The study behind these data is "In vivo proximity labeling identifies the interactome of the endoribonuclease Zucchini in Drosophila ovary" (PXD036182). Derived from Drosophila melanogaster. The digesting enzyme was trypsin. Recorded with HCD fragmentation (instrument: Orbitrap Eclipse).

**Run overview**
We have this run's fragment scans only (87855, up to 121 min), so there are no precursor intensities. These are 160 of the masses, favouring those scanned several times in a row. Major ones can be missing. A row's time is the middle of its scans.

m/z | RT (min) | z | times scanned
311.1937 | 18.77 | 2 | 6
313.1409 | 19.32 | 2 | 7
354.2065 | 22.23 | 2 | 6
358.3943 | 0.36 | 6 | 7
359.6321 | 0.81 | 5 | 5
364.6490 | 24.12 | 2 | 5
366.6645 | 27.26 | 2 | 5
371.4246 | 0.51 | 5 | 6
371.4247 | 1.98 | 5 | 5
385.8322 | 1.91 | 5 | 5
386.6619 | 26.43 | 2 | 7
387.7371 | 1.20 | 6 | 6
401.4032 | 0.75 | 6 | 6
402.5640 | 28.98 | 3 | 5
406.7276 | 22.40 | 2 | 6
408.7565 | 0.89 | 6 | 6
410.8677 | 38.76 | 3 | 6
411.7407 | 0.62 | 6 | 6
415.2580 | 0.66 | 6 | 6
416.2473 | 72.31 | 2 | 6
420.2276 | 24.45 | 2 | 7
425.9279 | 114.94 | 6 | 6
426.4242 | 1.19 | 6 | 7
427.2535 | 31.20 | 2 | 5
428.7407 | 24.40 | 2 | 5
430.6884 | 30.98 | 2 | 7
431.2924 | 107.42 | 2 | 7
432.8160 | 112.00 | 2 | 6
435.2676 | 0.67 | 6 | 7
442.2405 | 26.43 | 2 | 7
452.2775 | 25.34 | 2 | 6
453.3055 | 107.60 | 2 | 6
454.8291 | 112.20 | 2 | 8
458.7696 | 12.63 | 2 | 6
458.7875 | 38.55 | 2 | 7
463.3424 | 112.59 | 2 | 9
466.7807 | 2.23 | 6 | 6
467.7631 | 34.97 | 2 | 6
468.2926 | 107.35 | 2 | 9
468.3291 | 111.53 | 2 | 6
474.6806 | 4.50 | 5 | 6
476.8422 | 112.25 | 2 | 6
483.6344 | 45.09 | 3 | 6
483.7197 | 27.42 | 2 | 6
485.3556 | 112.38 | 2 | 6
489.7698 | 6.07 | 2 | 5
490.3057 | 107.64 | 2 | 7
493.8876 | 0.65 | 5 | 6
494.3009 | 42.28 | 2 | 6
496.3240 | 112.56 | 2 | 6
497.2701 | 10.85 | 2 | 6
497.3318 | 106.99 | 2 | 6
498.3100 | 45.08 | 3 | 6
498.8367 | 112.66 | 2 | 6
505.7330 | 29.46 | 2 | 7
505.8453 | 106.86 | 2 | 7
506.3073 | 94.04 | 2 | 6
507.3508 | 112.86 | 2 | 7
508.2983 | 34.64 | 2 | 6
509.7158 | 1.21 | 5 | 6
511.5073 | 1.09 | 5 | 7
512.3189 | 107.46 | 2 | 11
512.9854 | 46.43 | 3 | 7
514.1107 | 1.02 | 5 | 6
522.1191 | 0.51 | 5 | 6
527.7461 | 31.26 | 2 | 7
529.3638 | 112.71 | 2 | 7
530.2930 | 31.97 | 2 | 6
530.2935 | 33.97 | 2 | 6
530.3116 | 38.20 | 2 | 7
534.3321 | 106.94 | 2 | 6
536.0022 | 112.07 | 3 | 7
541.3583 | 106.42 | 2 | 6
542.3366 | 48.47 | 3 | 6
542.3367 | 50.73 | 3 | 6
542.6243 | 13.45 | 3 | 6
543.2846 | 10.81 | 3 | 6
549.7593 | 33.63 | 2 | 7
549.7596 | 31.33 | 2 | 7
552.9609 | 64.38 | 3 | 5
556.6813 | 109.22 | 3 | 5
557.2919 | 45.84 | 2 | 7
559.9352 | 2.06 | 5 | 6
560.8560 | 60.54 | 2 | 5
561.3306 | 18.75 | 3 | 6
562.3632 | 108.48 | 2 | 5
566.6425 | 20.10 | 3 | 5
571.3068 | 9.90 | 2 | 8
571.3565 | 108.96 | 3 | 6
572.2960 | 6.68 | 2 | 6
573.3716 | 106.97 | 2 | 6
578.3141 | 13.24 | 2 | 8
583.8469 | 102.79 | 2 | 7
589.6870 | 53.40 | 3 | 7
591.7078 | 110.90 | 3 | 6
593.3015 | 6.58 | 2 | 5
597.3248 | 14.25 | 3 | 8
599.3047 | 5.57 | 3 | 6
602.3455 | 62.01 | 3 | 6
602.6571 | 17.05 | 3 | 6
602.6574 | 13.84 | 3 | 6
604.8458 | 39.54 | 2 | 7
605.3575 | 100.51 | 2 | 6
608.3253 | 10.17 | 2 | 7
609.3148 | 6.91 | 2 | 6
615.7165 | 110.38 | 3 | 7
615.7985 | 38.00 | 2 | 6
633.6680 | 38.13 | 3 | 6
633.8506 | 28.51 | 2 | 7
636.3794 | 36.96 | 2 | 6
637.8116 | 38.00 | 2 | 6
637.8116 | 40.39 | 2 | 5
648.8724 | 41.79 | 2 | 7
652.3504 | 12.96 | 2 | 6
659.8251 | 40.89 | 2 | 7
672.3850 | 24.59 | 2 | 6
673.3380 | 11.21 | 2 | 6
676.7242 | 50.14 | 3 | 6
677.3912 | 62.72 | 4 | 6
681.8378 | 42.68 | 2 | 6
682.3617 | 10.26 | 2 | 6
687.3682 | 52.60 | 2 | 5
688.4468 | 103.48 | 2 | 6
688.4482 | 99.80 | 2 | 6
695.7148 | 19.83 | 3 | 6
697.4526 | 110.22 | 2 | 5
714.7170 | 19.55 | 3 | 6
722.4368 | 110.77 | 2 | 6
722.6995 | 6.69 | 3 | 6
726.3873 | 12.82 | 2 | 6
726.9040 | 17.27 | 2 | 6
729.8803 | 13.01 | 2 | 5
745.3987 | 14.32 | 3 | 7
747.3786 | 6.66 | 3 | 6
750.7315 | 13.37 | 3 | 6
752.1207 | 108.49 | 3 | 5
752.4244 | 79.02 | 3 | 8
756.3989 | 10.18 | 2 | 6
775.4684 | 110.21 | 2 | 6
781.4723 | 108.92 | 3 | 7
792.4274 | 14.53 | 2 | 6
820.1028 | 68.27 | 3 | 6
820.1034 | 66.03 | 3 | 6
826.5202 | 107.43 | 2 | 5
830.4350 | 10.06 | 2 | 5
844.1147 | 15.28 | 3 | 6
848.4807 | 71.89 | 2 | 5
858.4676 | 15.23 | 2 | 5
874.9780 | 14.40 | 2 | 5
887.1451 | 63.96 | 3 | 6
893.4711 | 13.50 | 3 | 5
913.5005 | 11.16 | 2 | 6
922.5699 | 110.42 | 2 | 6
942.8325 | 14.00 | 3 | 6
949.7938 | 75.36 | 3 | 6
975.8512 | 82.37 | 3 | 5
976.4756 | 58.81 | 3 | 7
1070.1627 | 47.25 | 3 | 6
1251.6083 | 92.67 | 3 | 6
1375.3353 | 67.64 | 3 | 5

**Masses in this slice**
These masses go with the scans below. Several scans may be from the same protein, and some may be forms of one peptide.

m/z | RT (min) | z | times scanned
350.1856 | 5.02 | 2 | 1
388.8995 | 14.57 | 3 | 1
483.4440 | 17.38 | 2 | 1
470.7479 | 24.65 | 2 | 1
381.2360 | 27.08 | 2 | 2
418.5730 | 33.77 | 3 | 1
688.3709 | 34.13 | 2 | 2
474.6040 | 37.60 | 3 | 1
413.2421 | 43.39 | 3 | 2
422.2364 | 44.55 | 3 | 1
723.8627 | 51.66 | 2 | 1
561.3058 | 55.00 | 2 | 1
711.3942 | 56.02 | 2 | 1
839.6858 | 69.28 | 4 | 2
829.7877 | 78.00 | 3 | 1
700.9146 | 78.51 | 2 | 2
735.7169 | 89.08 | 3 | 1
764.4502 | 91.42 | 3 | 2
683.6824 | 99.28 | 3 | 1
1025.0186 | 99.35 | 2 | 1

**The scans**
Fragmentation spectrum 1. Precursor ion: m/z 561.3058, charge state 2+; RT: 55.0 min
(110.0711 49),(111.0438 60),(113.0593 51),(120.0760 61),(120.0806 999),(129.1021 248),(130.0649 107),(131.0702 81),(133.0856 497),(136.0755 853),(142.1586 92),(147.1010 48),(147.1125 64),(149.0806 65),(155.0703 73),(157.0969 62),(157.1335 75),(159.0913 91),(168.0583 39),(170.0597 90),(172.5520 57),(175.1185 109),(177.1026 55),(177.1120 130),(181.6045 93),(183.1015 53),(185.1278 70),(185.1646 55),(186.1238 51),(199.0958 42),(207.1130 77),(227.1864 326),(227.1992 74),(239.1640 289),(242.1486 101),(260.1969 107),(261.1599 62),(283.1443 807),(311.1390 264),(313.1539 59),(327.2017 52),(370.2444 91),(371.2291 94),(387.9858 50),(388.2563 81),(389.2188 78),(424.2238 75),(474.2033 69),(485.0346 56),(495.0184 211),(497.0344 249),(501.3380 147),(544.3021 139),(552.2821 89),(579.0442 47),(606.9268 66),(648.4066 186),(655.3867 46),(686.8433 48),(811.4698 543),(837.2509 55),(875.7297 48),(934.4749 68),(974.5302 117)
Marked peaks:
147.1125 → y(1) +K
260.1969 → y(2) +L
388.2563 → y(3) +Q
501.3380 → y(4) +L
648.4066 → y(5) +F
811.4698 → y(6) +Y
974.5302 → y(7) +Y
311.1390 → b(2) +FY
474.2033 → b(3) +Y
129.1021 → y(1)-H2O
370.2444 → y(3)-H2O
371.2291 → y(3)-NH3
283.1443 → a(2)
242.1486 → internal-LQ
261.1599 → internal-FL
389.2188 → internal-FLQ
424.2238 → internal-YFL
552.2821 → internal-YFLQ
120.0806 → imm. F
136.0755 → imm. Y
Peptide matches:
#1 FYYFLQLK	99%
From: protein-tyrosine-phosphatase (Pez, Q9V3V3)

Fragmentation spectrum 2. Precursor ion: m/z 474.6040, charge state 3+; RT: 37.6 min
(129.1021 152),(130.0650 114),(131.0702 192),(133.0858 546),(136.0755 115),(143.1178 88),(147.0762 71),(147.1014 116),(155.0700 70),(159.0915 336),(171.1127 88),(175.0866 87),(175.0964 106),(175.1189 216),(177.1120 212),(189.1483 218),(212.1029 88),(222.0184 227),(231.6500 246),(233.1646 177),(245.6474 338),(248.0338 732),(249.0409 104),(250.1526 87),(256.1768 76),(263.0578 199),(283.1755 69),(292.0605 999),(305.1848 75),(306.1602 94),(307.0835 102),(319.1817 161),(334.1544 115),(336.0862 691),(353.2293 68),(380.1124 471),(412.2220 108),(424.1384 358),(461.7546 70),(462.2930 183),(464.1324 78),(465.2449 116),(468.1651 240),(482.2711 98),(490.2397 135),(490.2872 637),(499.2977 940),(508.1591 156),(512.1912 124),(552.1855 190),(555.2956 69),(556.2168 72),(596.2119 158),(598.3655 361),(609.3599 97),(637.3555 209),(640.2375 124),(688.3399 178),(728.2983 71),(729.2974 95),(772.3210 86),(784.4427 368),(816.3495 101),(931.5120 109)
Marked peaks:
175.1189 → y(1) +R
499.2977 → y(4) +PNL
250.1526 → y(4) 2+
598.3655 → y(5) +V
784.4427 → y(6) +W
931.5120 → y(7) +F
256.1768 → b(2) +RV
353.2293 → b(3) +P
490.2872 → b(4) +H
245.6474 → b(4) 2+
637.3555 → b(5) +F
319.1817 → b(5) 2+
412.2220 → b(6) 2+ +W
461.7546 → b(7) 2+ +V
482.2711 → y(4)-NH3
462.2930 → a(4)
609.3599 → a(5)
159.0915 → imm. W
Peptide matches:
#1 RVPHFWVPNLR as its M+1 isotope	99%
From: Large ribosomal subunit protein bL28m (mRpL28, Q9VMX0)

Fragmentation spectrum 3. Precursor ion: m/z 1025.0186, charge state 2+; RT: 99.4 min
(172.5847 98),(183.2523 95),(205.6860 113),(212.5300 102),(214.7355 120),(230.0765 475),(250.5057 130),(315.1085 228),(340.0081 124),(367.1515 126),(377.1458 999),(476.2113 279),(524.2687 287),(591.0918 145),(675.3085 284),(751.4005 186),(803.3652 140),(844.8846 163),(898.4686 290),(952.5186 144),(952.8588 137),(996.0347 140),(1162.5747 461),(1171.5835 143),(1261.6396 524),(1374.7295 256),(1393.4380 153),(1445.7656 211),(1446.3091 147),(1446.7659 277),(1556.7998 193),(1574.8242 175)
Marked peaks:
524.2687 → y(4)
751.4005 → y(6) +NI
898.4686 → y(7) +F
1162.5747 → y(9) +TY
1261.6396 → y(10) +V
1374.7295 → y(11) +L
1445.7656 → y(12) +A
230.0765 → b(2) +ND
377.1458 → b(3) +F
476.2113 → b(4) +V
675.3085 → b(6) +QA
1556.7998 → y(13)-NH3
1446.7659 → y(12) isotope
Peptide matches:
#1 NDFVQALVTYFNIEFTK	99%
From: type I protein arginine methyltransferase (CG6554, C0MJ37)

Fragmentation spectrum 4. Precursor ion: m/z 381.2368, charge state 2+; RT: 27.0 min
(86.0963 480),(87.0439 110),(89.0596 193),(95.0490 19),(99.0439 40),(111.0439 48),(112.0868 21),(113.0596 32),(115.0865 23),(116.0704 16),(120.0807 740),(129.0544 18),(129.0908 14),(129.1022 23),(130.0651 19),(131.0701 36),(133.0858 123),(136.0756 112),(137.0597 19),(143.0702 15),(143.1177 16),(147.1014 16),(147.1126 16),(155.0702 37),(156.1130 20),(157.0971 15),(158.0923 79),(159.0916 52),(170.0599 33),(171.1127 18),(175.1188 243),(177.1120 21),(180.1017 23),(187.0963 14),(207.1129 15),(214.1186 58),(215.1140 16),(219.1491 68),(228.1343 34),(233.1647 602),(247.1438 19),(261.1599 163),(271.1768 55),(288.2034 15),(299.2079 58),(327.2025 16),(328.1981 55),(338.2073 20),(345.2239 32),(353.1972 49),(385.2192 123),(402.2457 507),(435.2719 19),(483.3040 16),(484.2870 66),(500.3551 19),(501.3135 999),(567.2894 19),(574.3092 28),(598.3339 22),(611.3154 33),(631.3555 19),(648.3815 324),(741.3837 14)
Marked peaks:
175.1188 → y(1) +R
288.2034 → y(2) +L
345.2239 → y(3) +G
402.2457 → y(4) +G
501.3135 → y(5) +V
648.3815 → y(6) +F
261.1599 → b(2) +LF
158.0923 → y(1)-NH3
271.1768 → y(2)-NH3
328.1981 → y(3)-NH3
385.2192 → y(4)-NH3
484.2870 → y(5)-NH3
631.3555 → y(6)-NH3
233.1647 → a(2)
129.1022 → internal-VG-CO
143.1177 → internal-GL-CO
157.0971 → internal-VG
171.1127 → internal-GL
214.1186 → internal-VGG
219.1491 → internal-FV-CO
228.1343 → internal-GGL
247.1438 → internal-FV
327.2025 → internal-VGGL
86.0963 → imm. L/I
112.0868 → imm. R-NH3
120.0807 → imm. F
Peptide matches:
#1 LFVGGLR	99%
From: Heterogeneous nuclear ribonucleoprotein 87F (Hrb87F, P48810)

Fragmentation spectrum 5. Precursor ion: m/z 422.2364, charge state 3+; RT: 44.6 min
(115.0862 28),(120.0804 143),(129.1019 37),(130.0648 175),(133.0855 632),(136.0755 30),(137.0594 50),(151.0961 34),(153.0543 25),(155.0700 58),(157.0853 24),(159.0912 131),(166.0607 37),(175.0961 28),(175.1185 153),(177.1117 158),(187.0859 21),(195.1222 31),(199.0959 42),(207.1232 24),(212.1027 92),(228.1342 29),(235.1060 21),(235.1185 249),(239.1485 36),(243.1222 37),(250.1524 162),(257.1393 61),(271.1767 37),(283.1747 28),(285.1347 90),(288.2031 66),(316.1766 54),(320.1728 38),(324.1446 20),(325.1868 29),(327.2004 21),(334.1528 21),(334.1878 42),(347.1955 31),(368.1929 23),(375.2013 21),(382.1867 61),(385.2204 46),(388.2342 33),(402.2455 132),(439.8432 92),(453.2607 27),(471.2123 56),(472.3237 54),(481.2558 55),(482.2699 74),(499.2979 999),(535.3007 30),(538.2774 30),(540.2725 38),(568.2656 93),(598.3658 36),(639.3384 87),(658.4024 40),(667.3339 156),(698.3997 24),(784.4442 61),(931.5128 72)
Marked peaks:
175.1185 → y(1) +R
288.2031 → y(2) +L
402.2455 → y(3) +N
499.2979 → y(4) +P
250.1524 → y(4) 2+
598.3658 → y(5) +V
784.4442 → y(6) +W
931.5128 → y(7) +F
334.1878 → b(3) +VPH
481.2558 → b(4) +F
667.3339 → b(5) +W
271.1767 → y(2)-NH3
385.2204 → y(3)-NH3
482.2699 → y(4)-NH3
316.1766 → b(3)-H2O
453.2607 → a(4)
639.3384 → a(5)
207.1232 → internal-PH-CO
212.1027 → internal-PN
228.1342 → internal-NL
235.1185 → internal-PH
257.1393 → internal-HF-CO
285.1347 → internal-HF
325.1868 → internal-PNL
334.1528 → internal-FW
382.1867 → internal-PHF
471.2123 → internal-HFW
568.2656 → internal-PHFW
120.0804 → imm. F
159.0912 → imm. W
Peptide matches:
#1 VPHFWVPNLR	99%
From: Large ribosomal subunit protein bL28m (mRpL28, Q9VMX0)

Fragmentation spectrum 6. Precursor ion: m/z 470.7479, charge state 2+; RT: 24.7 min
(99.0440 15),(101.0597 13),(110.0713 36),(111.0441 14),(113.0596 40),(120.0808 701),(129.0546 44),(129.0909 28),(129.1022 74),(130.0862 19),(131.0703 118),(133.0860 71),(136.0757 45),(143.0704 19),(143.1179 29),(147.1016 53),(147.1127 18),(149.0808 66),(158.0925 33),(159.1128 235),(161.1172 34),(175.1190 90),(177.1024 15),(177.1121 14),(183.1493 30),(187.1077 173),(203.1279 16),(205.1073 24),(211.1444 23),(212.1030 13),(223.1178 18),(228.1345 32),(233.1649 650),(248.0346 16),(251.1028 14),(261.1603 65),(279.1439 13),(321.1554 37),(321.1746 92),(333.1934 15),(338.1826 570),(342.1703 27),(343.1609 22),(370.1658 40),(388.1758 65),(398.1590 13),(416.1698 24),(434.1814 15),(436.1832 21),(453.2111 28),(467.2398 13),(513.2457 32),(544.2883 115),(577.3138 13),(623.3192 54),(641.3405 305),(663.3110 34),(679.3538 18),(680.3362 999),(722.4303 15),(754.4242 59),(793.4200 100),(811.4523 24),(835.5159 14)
Marked peaks:
175.1190 → y(1) +R
338.1826 → y(2) +Y
453.2111 → y(3) +D
623.3192 → y(5) +GL
680.3362 → y(6) +G
793.4200 → y(7) +I
261.1603 → b(2) +FI
158.0925 → y(1)-NH3
321.1554 → y(2)-NH3
436.1832 → y(3)-NH3
663.3110 → y(6)-NH3
233.1649 → a(2)
228.1345 → internal-IGG
343.1609 → internal-GGLD
120.0808 → imm. F
136.0757 → imm. Y
Peptide matches:
#1 FIGGLDYR	99%
From: Heterogeneous nuclear ribonucleoprotein 87F (Hrb87F, P48810) (or a close relative)

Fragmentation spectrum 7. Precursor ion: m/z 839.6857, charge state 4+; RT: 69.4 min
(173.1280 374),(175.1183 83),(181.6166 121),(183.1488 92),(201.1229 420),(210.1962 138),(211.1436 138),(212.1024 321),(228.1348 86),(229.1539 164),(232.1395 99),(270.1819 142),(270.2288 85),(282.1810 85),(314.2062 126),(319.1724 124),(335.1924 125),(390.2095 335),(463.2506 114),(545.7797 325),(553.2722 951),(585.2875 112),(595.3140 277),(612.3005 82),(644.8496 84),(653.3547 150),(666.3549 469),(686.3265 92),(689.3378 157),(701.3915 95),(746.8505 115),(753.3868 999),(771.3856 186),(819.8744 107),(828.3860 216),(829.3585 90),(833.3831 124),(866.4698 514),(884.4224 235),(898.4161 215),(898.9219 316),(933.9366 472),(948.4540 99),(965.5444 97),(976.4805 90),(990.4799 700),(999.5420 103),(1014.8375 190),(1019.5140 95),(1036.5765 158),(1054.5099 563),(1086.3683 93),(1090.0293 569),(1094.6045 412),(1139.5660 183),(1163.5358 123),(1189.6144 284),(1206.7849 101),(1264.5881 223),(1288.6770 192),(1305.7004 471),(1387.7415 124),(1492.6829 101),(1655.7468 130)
Marked peaks:
335.1924 → y(3) +TSK
463.2506 → y(4) +Q
948.4540 → y(8)
1163.5358 → y(10) +NT
1264.5881 → y(11) +T
689.3378 → y(12) 2+ +I
1492.6829 → y(13) +D
746.8505 → y(13) 2+
1655.7468 → y(14) +Y
828.3860 → y(14) 2+
1014.8375 → y(27) 3+
201.1229 → b(2) +SL
314.2062 → b(3) +I
819.8744 → y(14)-NH3 2+
173.1280 → a(2)
Peptide matches:
#1 SLIPSYIRDSTVAVVVYDITNTNSFHQTSK	90%
From: Ras-related protein Rab6 (Rab6, O18334)
Likely co-fragmented peptide: GVIINVSSTAGVIPNPLLSVYSSTK/3 at m/z 839.47, with b(3) 270.1819, y(5) 585.2875, y(7) 771.3856, b(11) 999.5420, y(10) 1094.6045, y(12) 1305.7004

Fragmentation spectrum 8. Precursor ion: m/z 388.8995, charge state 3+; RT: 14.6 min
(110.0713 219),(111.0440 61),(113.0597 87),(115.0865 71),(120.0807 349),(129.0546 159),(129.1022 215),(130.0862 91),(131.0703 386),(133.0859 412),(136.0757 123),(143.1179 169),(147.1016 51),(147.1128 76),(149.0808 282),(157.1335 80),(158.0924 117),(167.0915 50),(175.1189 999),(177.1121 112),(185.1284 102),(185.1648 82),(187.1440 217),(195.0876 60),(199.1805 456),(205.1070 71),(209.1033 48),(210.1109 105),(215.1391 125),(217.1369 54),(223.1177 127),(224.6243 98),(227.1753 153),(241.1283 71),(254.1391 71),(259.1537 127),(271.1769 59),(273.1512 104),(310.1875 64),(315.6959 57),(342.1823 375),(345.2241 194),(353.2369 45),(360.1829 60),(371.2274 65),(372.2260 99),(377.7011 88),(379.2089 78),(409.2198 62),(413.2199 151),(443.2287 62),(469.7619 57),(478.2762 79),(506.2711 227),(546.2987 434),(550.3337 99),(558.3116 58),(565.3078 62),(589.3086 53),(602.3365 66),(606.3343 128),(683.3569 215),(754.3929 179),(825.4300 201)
Marked peaks:
175.1189 → y(1) +R
546.2987 → y(5)
683.3569 → y(6) +H
342.1823 → y(6) 2+
754.3929 → y(7) +A
377.7011 → y(7) 2+
825.4300 → y(8) +A
413.2199 → y(8) 2+
469.7619 → y(9) 2+ +I
227.1753 → b(2) +IL
158.0924 → y(1)-NH3
271.1769 → y(2)-NH3
199.1805 → a(2)
110.0713 → imm. H
Peptide matches:
#1 ILIAAHGNSLR	99%
From: Phosphoglycerate mutase (Pgam1, Q9VAN7)

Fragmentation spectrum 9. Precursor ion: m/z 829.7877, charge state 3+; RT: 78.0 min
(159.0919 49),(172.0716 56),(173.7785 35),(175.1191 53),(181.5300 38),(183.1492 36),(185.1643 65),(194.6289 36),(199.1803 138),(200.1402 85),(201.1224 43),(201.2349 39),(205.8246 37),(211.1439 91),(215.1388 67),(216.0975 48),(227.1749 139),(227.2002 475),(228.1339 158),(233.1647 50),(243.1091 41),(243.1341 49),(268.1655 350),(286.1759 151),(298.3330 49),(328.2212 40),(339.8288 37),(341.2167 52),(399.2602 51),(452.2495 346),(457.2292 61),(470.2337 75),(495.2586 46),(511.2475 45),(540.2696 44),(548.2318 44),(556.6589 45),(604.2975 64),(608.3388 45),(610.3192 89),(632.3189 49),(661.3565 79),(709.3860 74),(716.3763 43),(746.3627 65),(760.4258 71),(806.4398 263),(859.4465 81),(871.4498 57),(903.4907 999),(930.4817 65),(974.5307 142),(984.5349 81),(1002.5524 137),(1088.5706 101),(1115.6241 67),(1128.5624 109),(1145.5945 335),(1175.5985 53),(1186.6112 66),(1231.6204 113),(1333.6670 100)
Marked peaks:
608.3388 → y(5)
709.3860 → y(6) +T
806.4398 → y(7) +P
903.4907 → y(8) +P
452.2495 → y(8) 2+
974.5307 → y(9) +A
1088.5706 → y(10) +N
1145.5945 → y(11) +G
286.1759 → b(3) +ATL
399.2602 → b(4) +L
661.3565 → b(6) +FD
760.4258 → b(7) +V
1002.5524 → b(9) +EL
1115.6241 → b(10) +I
1128.5624 → y(11)-NH3
268.1655 → b(3)-H2O
871.4498 → b(8)-H2O
984.5349 → b(9)-H2O
172.0716 → internal-GN
199.1803 → internal-LL-CO
200.1402 → internal-IN-CO
215.1388 → internal-TL
216.0975 → internal-TN
227.1749 → internal-LL
228.1339 → internal-IN
243.1091 → internal-GNA
243.1341 → internal-EL
328.2212 → internal-TLL
341.2167 → internal-LIN
457.2292 → internal-DVEL
511.2475 → internal-PPTTN
610.3192 → internal-PPTTNV
Peptide matches:
#1 ATLLFDVELINIGNAPPTTNVFK	99%
From: peptidylprolyl isomerase (Fkbp14, Q9XZ54)

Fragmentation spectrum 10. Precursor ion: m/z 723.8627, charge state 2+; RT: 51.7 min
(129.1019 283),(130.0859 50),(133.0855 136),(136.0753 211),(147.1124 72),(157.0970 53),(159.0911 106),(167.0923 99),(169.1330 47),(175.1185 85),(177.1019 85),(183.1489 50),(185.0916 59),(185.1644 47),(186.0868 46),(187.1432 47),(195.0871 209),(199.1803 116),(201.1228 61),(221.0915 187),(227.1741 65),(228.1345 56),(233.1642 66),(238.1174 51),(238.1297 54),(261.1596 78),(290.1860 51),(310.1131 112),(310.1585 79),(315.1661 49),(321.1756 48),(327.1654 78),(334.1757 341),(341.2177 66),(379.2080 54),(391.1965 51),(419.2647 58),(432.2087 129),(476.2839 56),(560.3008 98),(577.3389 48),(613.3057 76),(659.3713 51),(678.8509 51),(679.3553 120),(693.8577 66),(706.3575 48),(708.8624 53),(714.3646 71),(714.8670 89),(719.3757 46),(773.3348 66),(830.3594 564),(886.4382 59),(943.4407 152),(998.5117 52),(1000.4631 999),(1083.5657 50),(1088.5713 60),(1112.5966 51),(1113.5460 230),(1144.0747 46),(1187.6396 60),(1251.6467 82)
Marked peaks:
175.1185 → y(1) +R
613.3057 → y(5)
773.3348 → y(6) +C[Carbamidomethyl]
830.3594 → y(7) +G
943.4407 → y(8) +L
1000.4631 → y(9) +G
1113.5460 → y(10) +I
221.0915 → b(2) +YG
334.1757 → b(3) +L
199.1803 → internal-LI-CO
227.1741 → internal-LI
228.1345 → internal-GLG
341.2177 → internal-GLIG
136.0753 → imm. Y
Peptide matches:
#1 YGLIGLGC[Carbamidomethyl]YGAFR	99%
From: RE12073p (Trabd, Q9VG01)

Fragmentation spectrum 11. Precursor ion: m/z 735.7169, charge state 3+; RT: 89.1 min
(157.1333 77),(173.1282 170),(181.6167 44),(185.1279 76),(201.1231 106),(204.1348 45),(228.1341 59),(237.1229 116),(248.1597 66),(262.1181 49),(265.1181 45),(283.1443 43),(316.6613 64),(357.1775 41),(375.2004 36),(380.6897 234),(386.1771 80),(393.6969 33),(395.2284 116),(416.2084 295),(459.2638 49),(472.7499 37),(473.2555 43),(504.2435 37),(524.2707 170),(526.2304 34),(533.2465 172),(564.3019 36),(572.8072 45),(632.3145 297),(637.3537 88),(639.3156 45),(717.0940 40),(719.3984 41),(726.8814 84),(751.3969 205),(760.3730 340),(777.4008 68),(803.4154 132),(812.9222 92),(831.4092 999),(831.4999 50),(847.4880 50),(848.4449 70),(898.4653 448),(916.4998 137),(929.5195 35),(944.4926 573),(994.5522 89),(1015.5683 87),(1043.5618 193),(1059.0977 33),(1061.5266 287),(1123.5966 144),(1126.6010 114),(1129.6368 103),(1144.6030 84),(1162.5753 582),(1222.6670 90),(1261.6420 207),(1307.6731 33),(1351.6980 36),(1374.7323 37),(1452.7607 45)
Relative to scan 3, this peptide measures about 156.11 Da heavier. Recurring here: that scan's y(4), y(6), y(7), y(9), y(10) and y(11). Shifted by that mass: that scan's b(2) to 386.1771 (b(3) here), b(3) to 533.2465 (b(4) here), b(4) to 632.3145 (b(5) here), b(6) to 831.4092 (b(7) here).
Marked peaks:
248.1597 → y(2) +TK
395.2284 → y(3) +F
524.2707 → y(4) +E
637.3537 → y(5) +I
751.3969 → y(6) +N
898.4653 → y(7) +F
1061.5266 → y(8) +Y
1162.5753 → y(9) +T
1261.6420 → y(10) +V
1374.7323 → y(11) +L
386.1771 → b(3) +RND
533.2465 → b(4) +F
632.3145 → b(5) +V
316.6613 → b(5) 2+
760.3730 → b(6) +Q
380.6897 → b(6) 2+
831.4092 → b(7) +A
416.2084 → b(7) 2+
944.4926 → b(8) +L
472.7499 → b(8) 2+
1043.5618 → b(9) +V
1144.6030 → b(10) +T
572.8072 → b(10) 2+
1307.6731 → b(11) +Y
1126.6010 → b(10)-H2O
803.4154 → a(7)
916.4998 → a(8)
1015.5683 → a(9)
157.1333 → internal-AL-CO
173.1282 → internal-VT-CO
185.1279 → internal-AL
201.1231 → internal-VT
228.1341 → internal-VQ
237.1229 → internal-TY-CO
262.1181 → internal-FN
265.1181 → internal-TY
357.1775 → internal-NIE
375.2004 → internal-FVQ
504.2435 → internal-FNIE
526.2304 → internal-TYFN
473.2555 → b(8) 2+ isotope
Peptide matches:
#1 RNDFVQALVTYFNIEFTK	99%
From: type I protein arginine methyltransferase (CG6554, C0MJ37)

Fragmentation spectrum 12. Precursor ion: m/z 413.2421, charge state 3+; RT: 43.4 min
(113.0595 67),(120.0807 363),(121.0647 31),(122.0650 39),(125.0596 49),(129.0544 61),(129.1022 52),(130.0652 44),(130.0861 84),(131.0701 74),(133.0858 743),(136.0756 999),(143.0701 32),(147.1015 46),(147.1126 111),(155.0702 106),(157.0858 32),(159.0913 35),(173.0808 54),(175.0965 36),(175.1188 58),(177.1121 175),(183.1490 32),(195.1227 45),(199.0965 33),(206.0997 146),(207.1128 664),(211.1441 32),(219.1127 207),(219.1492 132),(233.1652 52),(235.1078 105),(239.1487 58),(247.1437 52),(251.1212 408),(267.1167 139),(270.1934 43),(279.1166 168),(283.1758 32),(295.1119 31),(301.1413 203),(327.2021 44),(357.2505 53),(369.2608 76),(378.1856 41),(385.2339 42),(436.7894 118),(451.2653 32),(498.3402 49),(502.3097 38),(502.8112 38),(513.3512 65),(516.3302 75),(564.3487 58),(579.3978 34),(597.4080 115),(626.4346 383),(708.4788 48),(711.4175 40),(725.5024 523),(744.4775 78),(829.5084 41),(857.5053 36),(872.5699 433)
Marked peaks:
147.1126 → y(1) +K
357.2505 → y(3) +PI
513.3512 → y(4) +R
626.4346 → y(5) +L
725.5024 → y(6) +V
872.5699 → y(7) +F
436.7894 → y(7) 2+
502.3097 → y(8) 2+ +M
235.1078 → b(2) +AY
129.1022 → y(1)-H2O
130.0861 → y(1)-NH3
708.4788 → y(6)-NH3
207.1128 → a(2)
183.1490 → internal-PI-CO
211.1441 → internal-PI
219.1492 → internal-FV-CO
247.1437 → internal-FV
251.1212 → internal-MF-CO
267.1167 → internal-YM-CO
270.1934 → internal-LR
279.1166 → internal-MF
295.1119 → internal-YM
369.2608 → internal-VLR
378.1856 → internal-MFV
516.3302 → internal-FVLR
120.0807 → imm. F
136.0756 → imm. Y
502.8112 → y(8) 2+ isotope
Peptide matches:
#1 AYMFVLRPIK	99%
From: Protein-lysine N-methyltransferase SMYD4 (Smyd4-4, Q7KMH5)

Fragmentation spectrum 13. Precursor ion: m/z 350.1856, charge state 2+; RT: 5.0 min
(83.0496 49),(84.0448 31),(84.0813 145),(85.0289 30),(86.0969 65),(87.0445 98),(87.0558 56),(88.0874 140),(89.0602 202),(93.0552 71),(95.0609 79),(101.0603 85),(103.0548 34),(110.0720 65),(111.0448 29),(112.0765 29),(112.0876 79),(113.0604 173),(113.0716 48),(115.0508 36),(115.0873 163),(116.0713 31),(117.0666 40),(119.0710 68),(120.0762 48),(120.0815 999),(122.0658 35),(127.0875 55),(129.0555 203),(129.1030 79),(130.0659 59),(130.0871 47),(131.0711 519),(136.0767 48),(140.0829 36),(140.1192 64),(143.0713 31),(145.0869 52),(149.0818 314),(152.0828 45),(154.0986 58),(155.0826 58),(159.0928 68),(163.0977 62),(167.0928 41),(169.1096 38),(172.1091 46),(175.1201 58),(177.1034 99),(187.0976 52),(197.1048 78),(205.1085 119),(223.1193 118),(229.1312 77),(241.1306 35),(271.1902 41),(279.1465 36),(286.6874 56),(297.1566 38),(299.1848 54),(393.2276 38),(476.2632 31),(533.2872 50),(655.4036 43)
Marked peaks: none made
Peptide matches: none found

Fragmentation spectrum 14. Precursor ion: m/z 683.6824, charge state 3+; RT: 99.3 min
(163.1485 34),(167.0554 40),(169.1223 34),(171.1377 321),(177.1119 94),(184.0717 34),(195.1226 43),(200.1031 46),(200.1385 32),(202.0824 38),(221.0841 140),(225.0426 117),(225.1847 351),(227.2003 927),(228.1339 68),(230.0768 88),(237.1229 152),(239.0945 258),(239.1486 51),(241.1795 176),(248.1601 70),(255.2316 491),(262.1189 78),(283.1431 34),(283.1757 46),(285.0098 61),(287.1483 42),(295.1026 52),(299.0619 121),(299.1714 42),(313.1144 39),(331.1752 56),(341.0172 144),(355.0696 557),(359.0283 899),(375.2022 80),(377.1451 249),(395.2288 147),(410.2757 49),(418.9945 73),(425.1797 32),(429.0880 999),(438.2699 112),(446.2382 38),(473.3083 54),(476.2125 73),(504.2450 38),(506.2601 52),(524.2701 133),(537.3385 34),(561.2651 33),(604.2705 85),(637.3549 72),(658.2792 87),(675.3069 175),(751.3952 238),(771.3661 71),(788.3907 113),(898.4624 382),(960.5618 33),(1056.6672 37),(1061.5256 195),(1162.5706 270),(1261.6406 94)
Same neutral mass as scan 3, at another charge and at about the same time. The peaks in common include that scan's b(3), b(4), b(6), y(4), y(6), y(7), y(9) and y(10).
Marked peaks:
248.1601 → y(2) +TK
395.2288 → y(3) +F
524.2701 → y(4) +E
637.3549 → y(5) +I
751.3952 → y(6) +N
898.4624 → y(7) +F
1061.5256 → y(8) +Y
1162.5706 → y(9) +T
1261.6406 → y(10) +V
230.0768 → b(2) +ND
377.1451 → b(3) +F
476.2125 → b(4) +V
604.2705 → b(5) +Q
675.3069 → b(6) +A
788.3907 → b(7) +L
506.2601 → y(4)-H2O
658.2792 → b(6)-NH3
771.3661 → b(7)-NH3
202.0824 → a(2)
299.1714 → internal-VQA
375.2022 → internal-FVQ
425.1797 → internal-YFN
446.2382 → internal-FVQA
504.2450 → internal-FNIE
Peptide matches:
#1 NDFVQALVTYFNIEFTK	99%
From: type I protein arginine methyltransferase (CG6554, C0MJ37)

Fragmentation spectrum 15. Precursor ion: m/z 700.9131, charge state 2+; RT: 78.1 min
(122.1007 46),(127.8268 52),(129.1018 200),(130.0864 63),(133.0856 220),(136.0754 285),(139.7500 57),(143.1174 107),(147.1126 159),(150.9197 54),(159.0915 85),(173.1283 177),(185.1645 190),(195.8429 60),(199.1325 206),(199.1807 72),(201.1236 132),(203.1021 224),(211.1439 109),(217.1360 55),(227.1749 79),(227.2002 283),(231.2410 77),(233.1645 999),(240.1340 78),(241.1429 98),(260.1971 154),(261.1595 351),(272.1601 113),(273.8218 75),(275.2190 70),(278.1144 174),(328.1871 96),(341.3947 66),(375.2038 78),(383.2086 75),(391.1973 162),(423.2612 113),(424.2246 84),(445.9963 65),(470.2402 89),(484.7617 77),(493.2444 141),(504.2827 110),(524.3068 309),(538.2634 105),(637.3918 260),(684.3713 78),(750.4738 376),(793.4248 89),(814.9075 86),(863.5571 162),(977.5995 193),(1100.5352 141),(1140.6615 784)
Marked peaks:
147.1126 → y(1) +K
260.1971 → y(2) +L
423.2612 → y(3) +Y
524.3068 → y(4) +T
637.3918 → y(5) +I
750.4738 → y(6) +L
863.5571 → y(7) +L
977.5995 → y(8) +N
1140.6615 → y(9) +Y
261.1595 → b(2) +FI
424.2246 → b(3) +Y
538.2634 → b(4) +N
129.1018 → y(1)-H2O
130.0864 → y(1)-NH3
233.1645 → a(2)
199.1807 → internal-LL-CO
227.1749 → internal-LL
278.1144 → internal-YN
391.1973 → internal-IYN
504.2827 → internal-IYNL
136.0754 → imm. Y
Peptide matches:
#1 FIYNLLITYLK	99%
From: protein-tyrosine-phosphatase (Pez, Q9V3V3)

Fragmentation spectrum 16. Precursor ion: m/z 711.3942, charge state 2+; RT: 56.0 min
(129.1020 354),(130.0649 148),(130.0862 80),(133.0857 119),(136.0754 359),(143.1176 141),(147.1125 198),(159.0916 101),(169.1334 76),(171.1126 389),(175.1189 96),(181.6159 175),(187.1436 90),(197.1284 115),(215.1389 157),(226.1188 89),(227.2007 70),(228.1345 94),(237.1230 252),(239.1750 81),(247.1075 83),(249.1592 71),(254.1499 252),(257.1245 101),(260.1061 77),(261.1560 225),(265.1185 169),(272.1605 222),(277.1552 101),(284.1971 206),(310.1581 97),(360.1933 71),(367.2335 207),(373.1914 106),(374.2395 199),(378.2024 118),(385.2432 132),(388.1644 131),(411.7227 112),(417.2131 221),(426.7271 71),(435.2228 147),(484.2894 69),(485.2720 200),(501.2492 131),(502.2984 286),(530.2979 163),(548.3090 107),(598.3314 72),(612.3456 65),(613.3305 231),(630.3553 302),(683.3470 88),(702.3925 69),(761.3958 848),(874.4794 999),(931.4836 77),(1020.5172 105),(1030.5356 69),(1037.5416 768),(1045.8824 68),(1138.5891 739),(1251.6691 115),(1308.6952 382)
Marked peaks:
147.1125 → y(1) +K
261.1560 → y(2) +N
374.2395 → y(3) +L
502.2984 → y(4) +Q
630.3553 → y(5) +Q
761.3958 → y(6) +M
874.4794 → y(7) +L
1037.5416 → y(8) +Y
1138.5891 → y(9) +T
1251.6691 → y(10) +L
1308.6952 → y(11) +G
171.1126 → b(2) +IG
284.1971 → b(3) +L
385.2432 → b(4) +T
548.3090 → b(5) +Y
129.1020 → y(1)-H2O
130.0862 → y(1)-NH3
484.2894 → y(4)-H2O
485.2720 → y(4)-NH3
613.3305 → y(5)-NH3
1020.5172 → y(8)-NH3
367.2335 → b(4)-H2O
530.2979 → b(5)-H2O
1030.5356 → b(9)-H2O
143.1176 → a(2)
702.3925 → p-H2O 2+
187.1436 → internal-LT-CO
197.1284 → internal-LT-H2O
215.1389 → internal-LT
228.1345 → internal-LN
237.1230 → internal-TY-CO
247.1075 → internal-TY-H2O
249.1592 → internal-YL-CO
254.1499 → internal-GLT-H2O
257.1245 → internal-QQ
260.1061 → internal-MQ
265.1185 → internal-TY
272.1605 → internal-GLT
277.1552 → internal-YL
360.1933 → internal-LTY-H2O
373.1914 → internal-LMQ
378.2024 → internal-LTY
388.1644 → internal-MQQ
435.2228 → internal-GLTY
501.2492 → internal-LMQQ
136.0754 → imm. Y
Peptide matches:
#1 IGLTYLMQQLNK	99%
From: Nuclear autoantigenic sperm protein homolog (Nasp, Q9I7K6)

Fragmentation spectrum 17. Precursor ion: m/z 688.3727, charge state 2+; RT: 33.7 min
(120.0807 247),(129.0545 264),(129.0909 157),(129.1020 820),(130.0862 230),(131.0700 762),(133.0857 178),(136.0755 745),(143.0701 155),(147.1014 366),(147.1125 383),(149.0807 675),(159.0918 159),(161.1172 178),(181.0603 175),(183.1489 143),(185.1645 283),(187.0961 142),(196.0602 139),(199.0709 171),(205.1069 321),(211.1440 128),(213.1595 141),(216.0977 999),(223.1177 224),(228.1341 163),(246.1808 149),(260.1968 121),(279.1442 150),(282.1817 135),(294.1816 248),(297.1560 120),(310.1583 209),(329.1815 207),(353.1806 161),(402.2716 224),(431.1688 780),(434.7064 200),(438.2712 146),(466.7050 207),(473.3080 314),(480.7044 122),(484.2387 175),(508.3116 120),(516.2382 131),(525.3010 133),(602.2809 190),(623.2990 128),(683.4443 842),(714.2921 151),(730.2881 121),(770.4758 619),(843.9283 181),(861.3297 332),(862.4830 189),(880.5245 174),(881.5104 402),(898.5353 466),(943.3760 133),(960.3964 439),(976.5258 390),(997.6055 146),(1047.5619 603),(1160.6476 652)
Marked peaks:
147.1125 → y(1) +K
294.1816 → y(2) +F
508.3116 → y(4) +TI
862.4830 → y(5) +K[Biotin]
976.5258 → y(6) +N
1047.5619 → y(7) +A
1160.6476 → y(8) +L
216.0977 → b(2) +SQ
329.1815 → b(3) +L
129.1020 → y(1)-H2O
130.0862 → y(1)-NH3
199.0709 → b(2)-NH3
120.0807 → imm. F
Peptide matches:
#1 SQLANK[Biotin]TIFK	90%
From: RE12073p (Trabd, Q9VG01)

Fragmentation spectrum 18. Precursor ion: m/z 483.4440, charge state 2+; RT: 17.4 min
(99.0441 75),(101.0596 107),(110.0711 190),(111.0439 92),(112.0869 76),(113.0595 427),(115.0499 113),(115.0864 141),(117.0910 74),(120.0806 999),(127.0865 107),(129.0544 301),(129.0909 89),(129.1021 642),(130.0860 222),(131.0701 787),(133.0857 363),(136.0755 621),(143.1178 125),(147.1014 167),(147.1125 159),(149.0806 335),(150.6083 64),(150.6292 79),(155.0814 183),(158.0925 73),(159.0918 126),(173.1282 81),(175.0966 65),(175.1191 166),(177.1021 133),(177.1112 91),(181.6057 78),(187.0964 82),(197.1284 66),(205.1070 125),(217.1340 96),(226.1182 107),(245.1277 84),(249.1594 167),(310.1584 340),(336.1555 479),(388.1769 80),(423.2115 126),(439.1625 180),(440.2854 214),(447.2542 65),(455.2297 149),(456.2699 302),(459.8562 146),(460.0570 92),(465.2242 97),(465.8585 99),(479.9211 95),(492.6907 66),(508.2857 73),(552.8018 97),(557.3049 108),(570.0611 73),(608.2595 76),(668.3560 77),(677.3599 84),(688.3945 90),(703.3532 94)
Marked peaks: none made
Peptide matches: not identified

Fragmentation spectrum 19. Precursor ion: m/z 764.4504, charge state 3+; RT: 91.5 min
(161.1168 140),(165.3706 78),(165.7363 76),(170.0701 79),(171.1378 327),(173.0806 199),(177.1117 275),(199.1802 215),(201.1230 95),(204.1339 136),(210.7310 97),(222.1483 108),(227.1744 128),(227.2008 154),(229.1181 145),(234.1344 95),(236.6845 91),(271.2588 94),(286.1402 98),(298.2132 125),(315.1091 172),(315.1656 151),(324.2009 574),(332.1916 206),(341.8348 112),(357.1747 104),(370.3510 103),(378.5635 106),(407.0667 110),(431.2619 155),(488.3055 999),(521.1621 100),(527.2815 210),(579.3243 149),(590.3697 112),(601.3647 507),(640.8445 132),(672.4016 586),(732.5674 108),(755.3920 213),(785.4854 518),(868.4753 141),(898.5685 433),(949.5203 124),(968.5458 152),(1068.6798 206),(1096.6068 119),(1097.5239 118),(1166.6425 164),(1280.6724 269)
Marked peaks:
204.1339 → y(2) +GK
332.1916 → y(3) +Q
431.2619 → y(4) +V
601.3647 → y(6) +LG
672.4016 → y(7) +A
785.4854 → y(8) +L
898.5685 → y(9) +L
1068.6798 → y(11) +GI
229.1181 → b(2) +ID
286.1402 → b(3) +G
527.2815 → b(5) +LQ
755.3920 → b(7) +LD
868.4753 → b(8) +L
1280.6724 → b(12)
315.1656 → y(3)-NH3
201.1230 → a(2)
199.1802 → internal-IL-CO
227.1744 → internal-IL
298.2132 → internal-LLA
357.1747 → internal-QLD
Peptide matches:
#1 IDGLQLDLVQQGILLALGVQGK	99%
From: RNA cytidine acetyltransferase (l(1)G0020, Q9W3C1)

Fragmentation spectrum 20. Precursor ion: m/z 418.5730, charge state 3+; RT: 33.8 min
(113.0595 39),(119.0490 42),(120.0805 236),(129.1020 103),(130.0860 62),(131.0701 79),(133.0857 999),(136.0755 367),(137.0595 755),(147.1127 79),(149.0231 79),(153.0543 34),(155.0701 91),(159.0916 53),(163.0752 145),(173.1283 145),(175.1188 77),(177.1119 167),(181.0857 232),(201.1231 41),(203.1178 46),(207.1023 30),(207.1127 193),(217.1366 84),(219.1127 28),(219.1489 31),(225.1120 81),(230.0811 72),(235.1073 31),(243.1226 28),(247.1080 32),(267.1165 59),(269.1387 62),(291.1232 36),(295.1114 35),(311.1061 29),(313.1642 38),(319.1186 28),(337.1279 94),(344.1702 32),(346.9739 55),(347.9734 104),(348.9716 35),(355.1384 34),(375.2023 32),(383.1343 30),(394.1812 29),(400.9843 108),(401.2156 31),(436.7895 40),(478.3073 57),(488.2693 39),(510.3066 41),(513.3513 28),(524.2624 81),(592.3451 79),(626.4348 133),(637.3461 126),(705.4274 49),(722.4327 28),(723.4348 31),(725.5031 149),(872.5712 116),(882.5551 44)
Against scan 12, this peptide measures about 15.99 Da heavier. Recurring here: scan 12's b(2), y(1), y(4), y(5), y(6), y(7) and y(7) 2+. Moved by the same mass, divided by the ion's charge: that scan's y(8) 2+ to 510.3066.
Marked peaks:
147.1127 → y(1) +K
513.3513 → y(4) +RPI
626.4348 → y(5) +L
725.5031 → y(6) +V
872.5712 → y(7) +F
436.7895 → y(7) 2+
510.3066 → y(8) 2+ +M[Oxidation]
235.1073 → b(2) +AY
129.1020 → y(1)-H2O
130.0860 → y(1)-NH3
478.3073 → y(8)-CH4SO 2+
207.1127 → a(2)
394.1812 → internal-M[Oxidation]FV
120.0805 → imm. F
136.0755 → imm. Y
Peptide matches:
#1 AYM[Oxidation]FVLRPIK	99%
From: Protein-lysine N-methyltransferase SMYD4 (Smyd4-4, Q7KMH5)

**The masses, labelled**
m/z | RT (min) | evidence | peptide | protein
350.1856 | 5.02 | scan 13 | unlabelled | -
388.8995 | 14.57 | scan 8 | ILIAAHGNSLR | Pgam1
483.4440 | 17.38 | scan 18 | unlabelled | -
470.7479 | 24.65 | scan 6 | FIGGLDYR | Hrb87F (or a close relative)
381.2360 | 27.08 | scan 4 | LFVGGLR | Hrb87F
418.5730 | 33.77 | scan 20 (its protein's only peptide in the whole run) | AYM[Oxidation]FVLRPIK | Smyd4-4 (rests on one peptide)
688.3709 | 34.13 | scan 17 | SQLANK[Biotin]TIFK | Trabd
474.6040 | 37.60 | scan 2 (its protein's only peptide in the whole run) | RVPHFWVPNLR as its M+1 isotope | mRpL28 (rests on one peptide)
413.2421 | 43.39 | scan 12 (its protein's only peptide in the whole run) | AYMFVLRPIK | Smyd4-4 (rests on one peptide)
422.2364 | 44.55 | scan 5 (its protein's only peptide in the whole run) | VPHFWVPNLR | mRpL28 (rests on one peptide)
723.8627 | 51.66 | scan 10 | YGLIGLGC[Carbamidomethyl]YGAFR | Trabd
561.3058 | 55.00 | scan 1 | FYYFLQLK | Pez
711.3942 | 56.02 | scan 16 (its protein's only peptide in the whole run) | IGLTYLMQQLNK | Nasp (rests on one peptide)
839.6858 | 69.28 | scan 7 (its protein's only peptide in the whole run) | SLIPSYIRDSTVAVVVYDITNTNSFHQTSK | Rab6 (rests on one peptide)
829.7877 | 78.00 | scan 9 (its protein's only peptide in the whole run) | ATLLFDVELINIGNAPPTTNVFK | Fkbp14 (rests on one peptide)
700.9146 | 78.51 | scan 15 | FIYNLLITYLK | Pez
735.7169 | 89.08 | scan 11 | RNDFVQALVTYFNIEFTK | type I protein arginine methyltransferase (C0MJ37)
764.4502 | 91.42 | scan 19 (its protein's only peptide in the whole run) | IDGLQLDLVQQGILLALGVQGK | l(1)G0020 (rests on one peptide)
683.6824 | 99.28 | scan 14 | NDFVQALVTYFNIEFTK | type I protein arginine methyltransferase (C0MJ37)
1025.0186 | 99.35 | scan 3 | NDFVQALVTYFNIEFTK | type I protein arginine methyltransferase (C0MJ37)

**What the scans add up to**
- Scans 1 and 15: 2 peptides of protein-tyrosine-phosphatase (Pez, Q9V3V3). These scans cover residues 122-129 and 1237-1247 of its 1252 residues.
- Scans 2 and 5: 2 peptides of Large ribosomal subunit protein bL28m (mRpL28, Q9VMX0). These scans cover residues 105-115 of its 302 residues.
- Scans 3, 11 and 14: 2 peptides of type I protein arginine methyltransferase (CG6554, C0MJ37). These scans cover residues 282-299 of its 376 residues.
- Scans 4 and 6: 2 peptides of Heterogeneous nuclear ribonucleoprotein 87F (Hrb87F, P48810). These scans cover residues 27-34 and 117-123 of its 385 residues. 1 of the peptides could also come from a close relative.
- Scans 10 and 17: 2 peptides of RE12073p (Trabd, Q9VG01). These scans cover residues 118-127 and 510-522 of its 532 residues.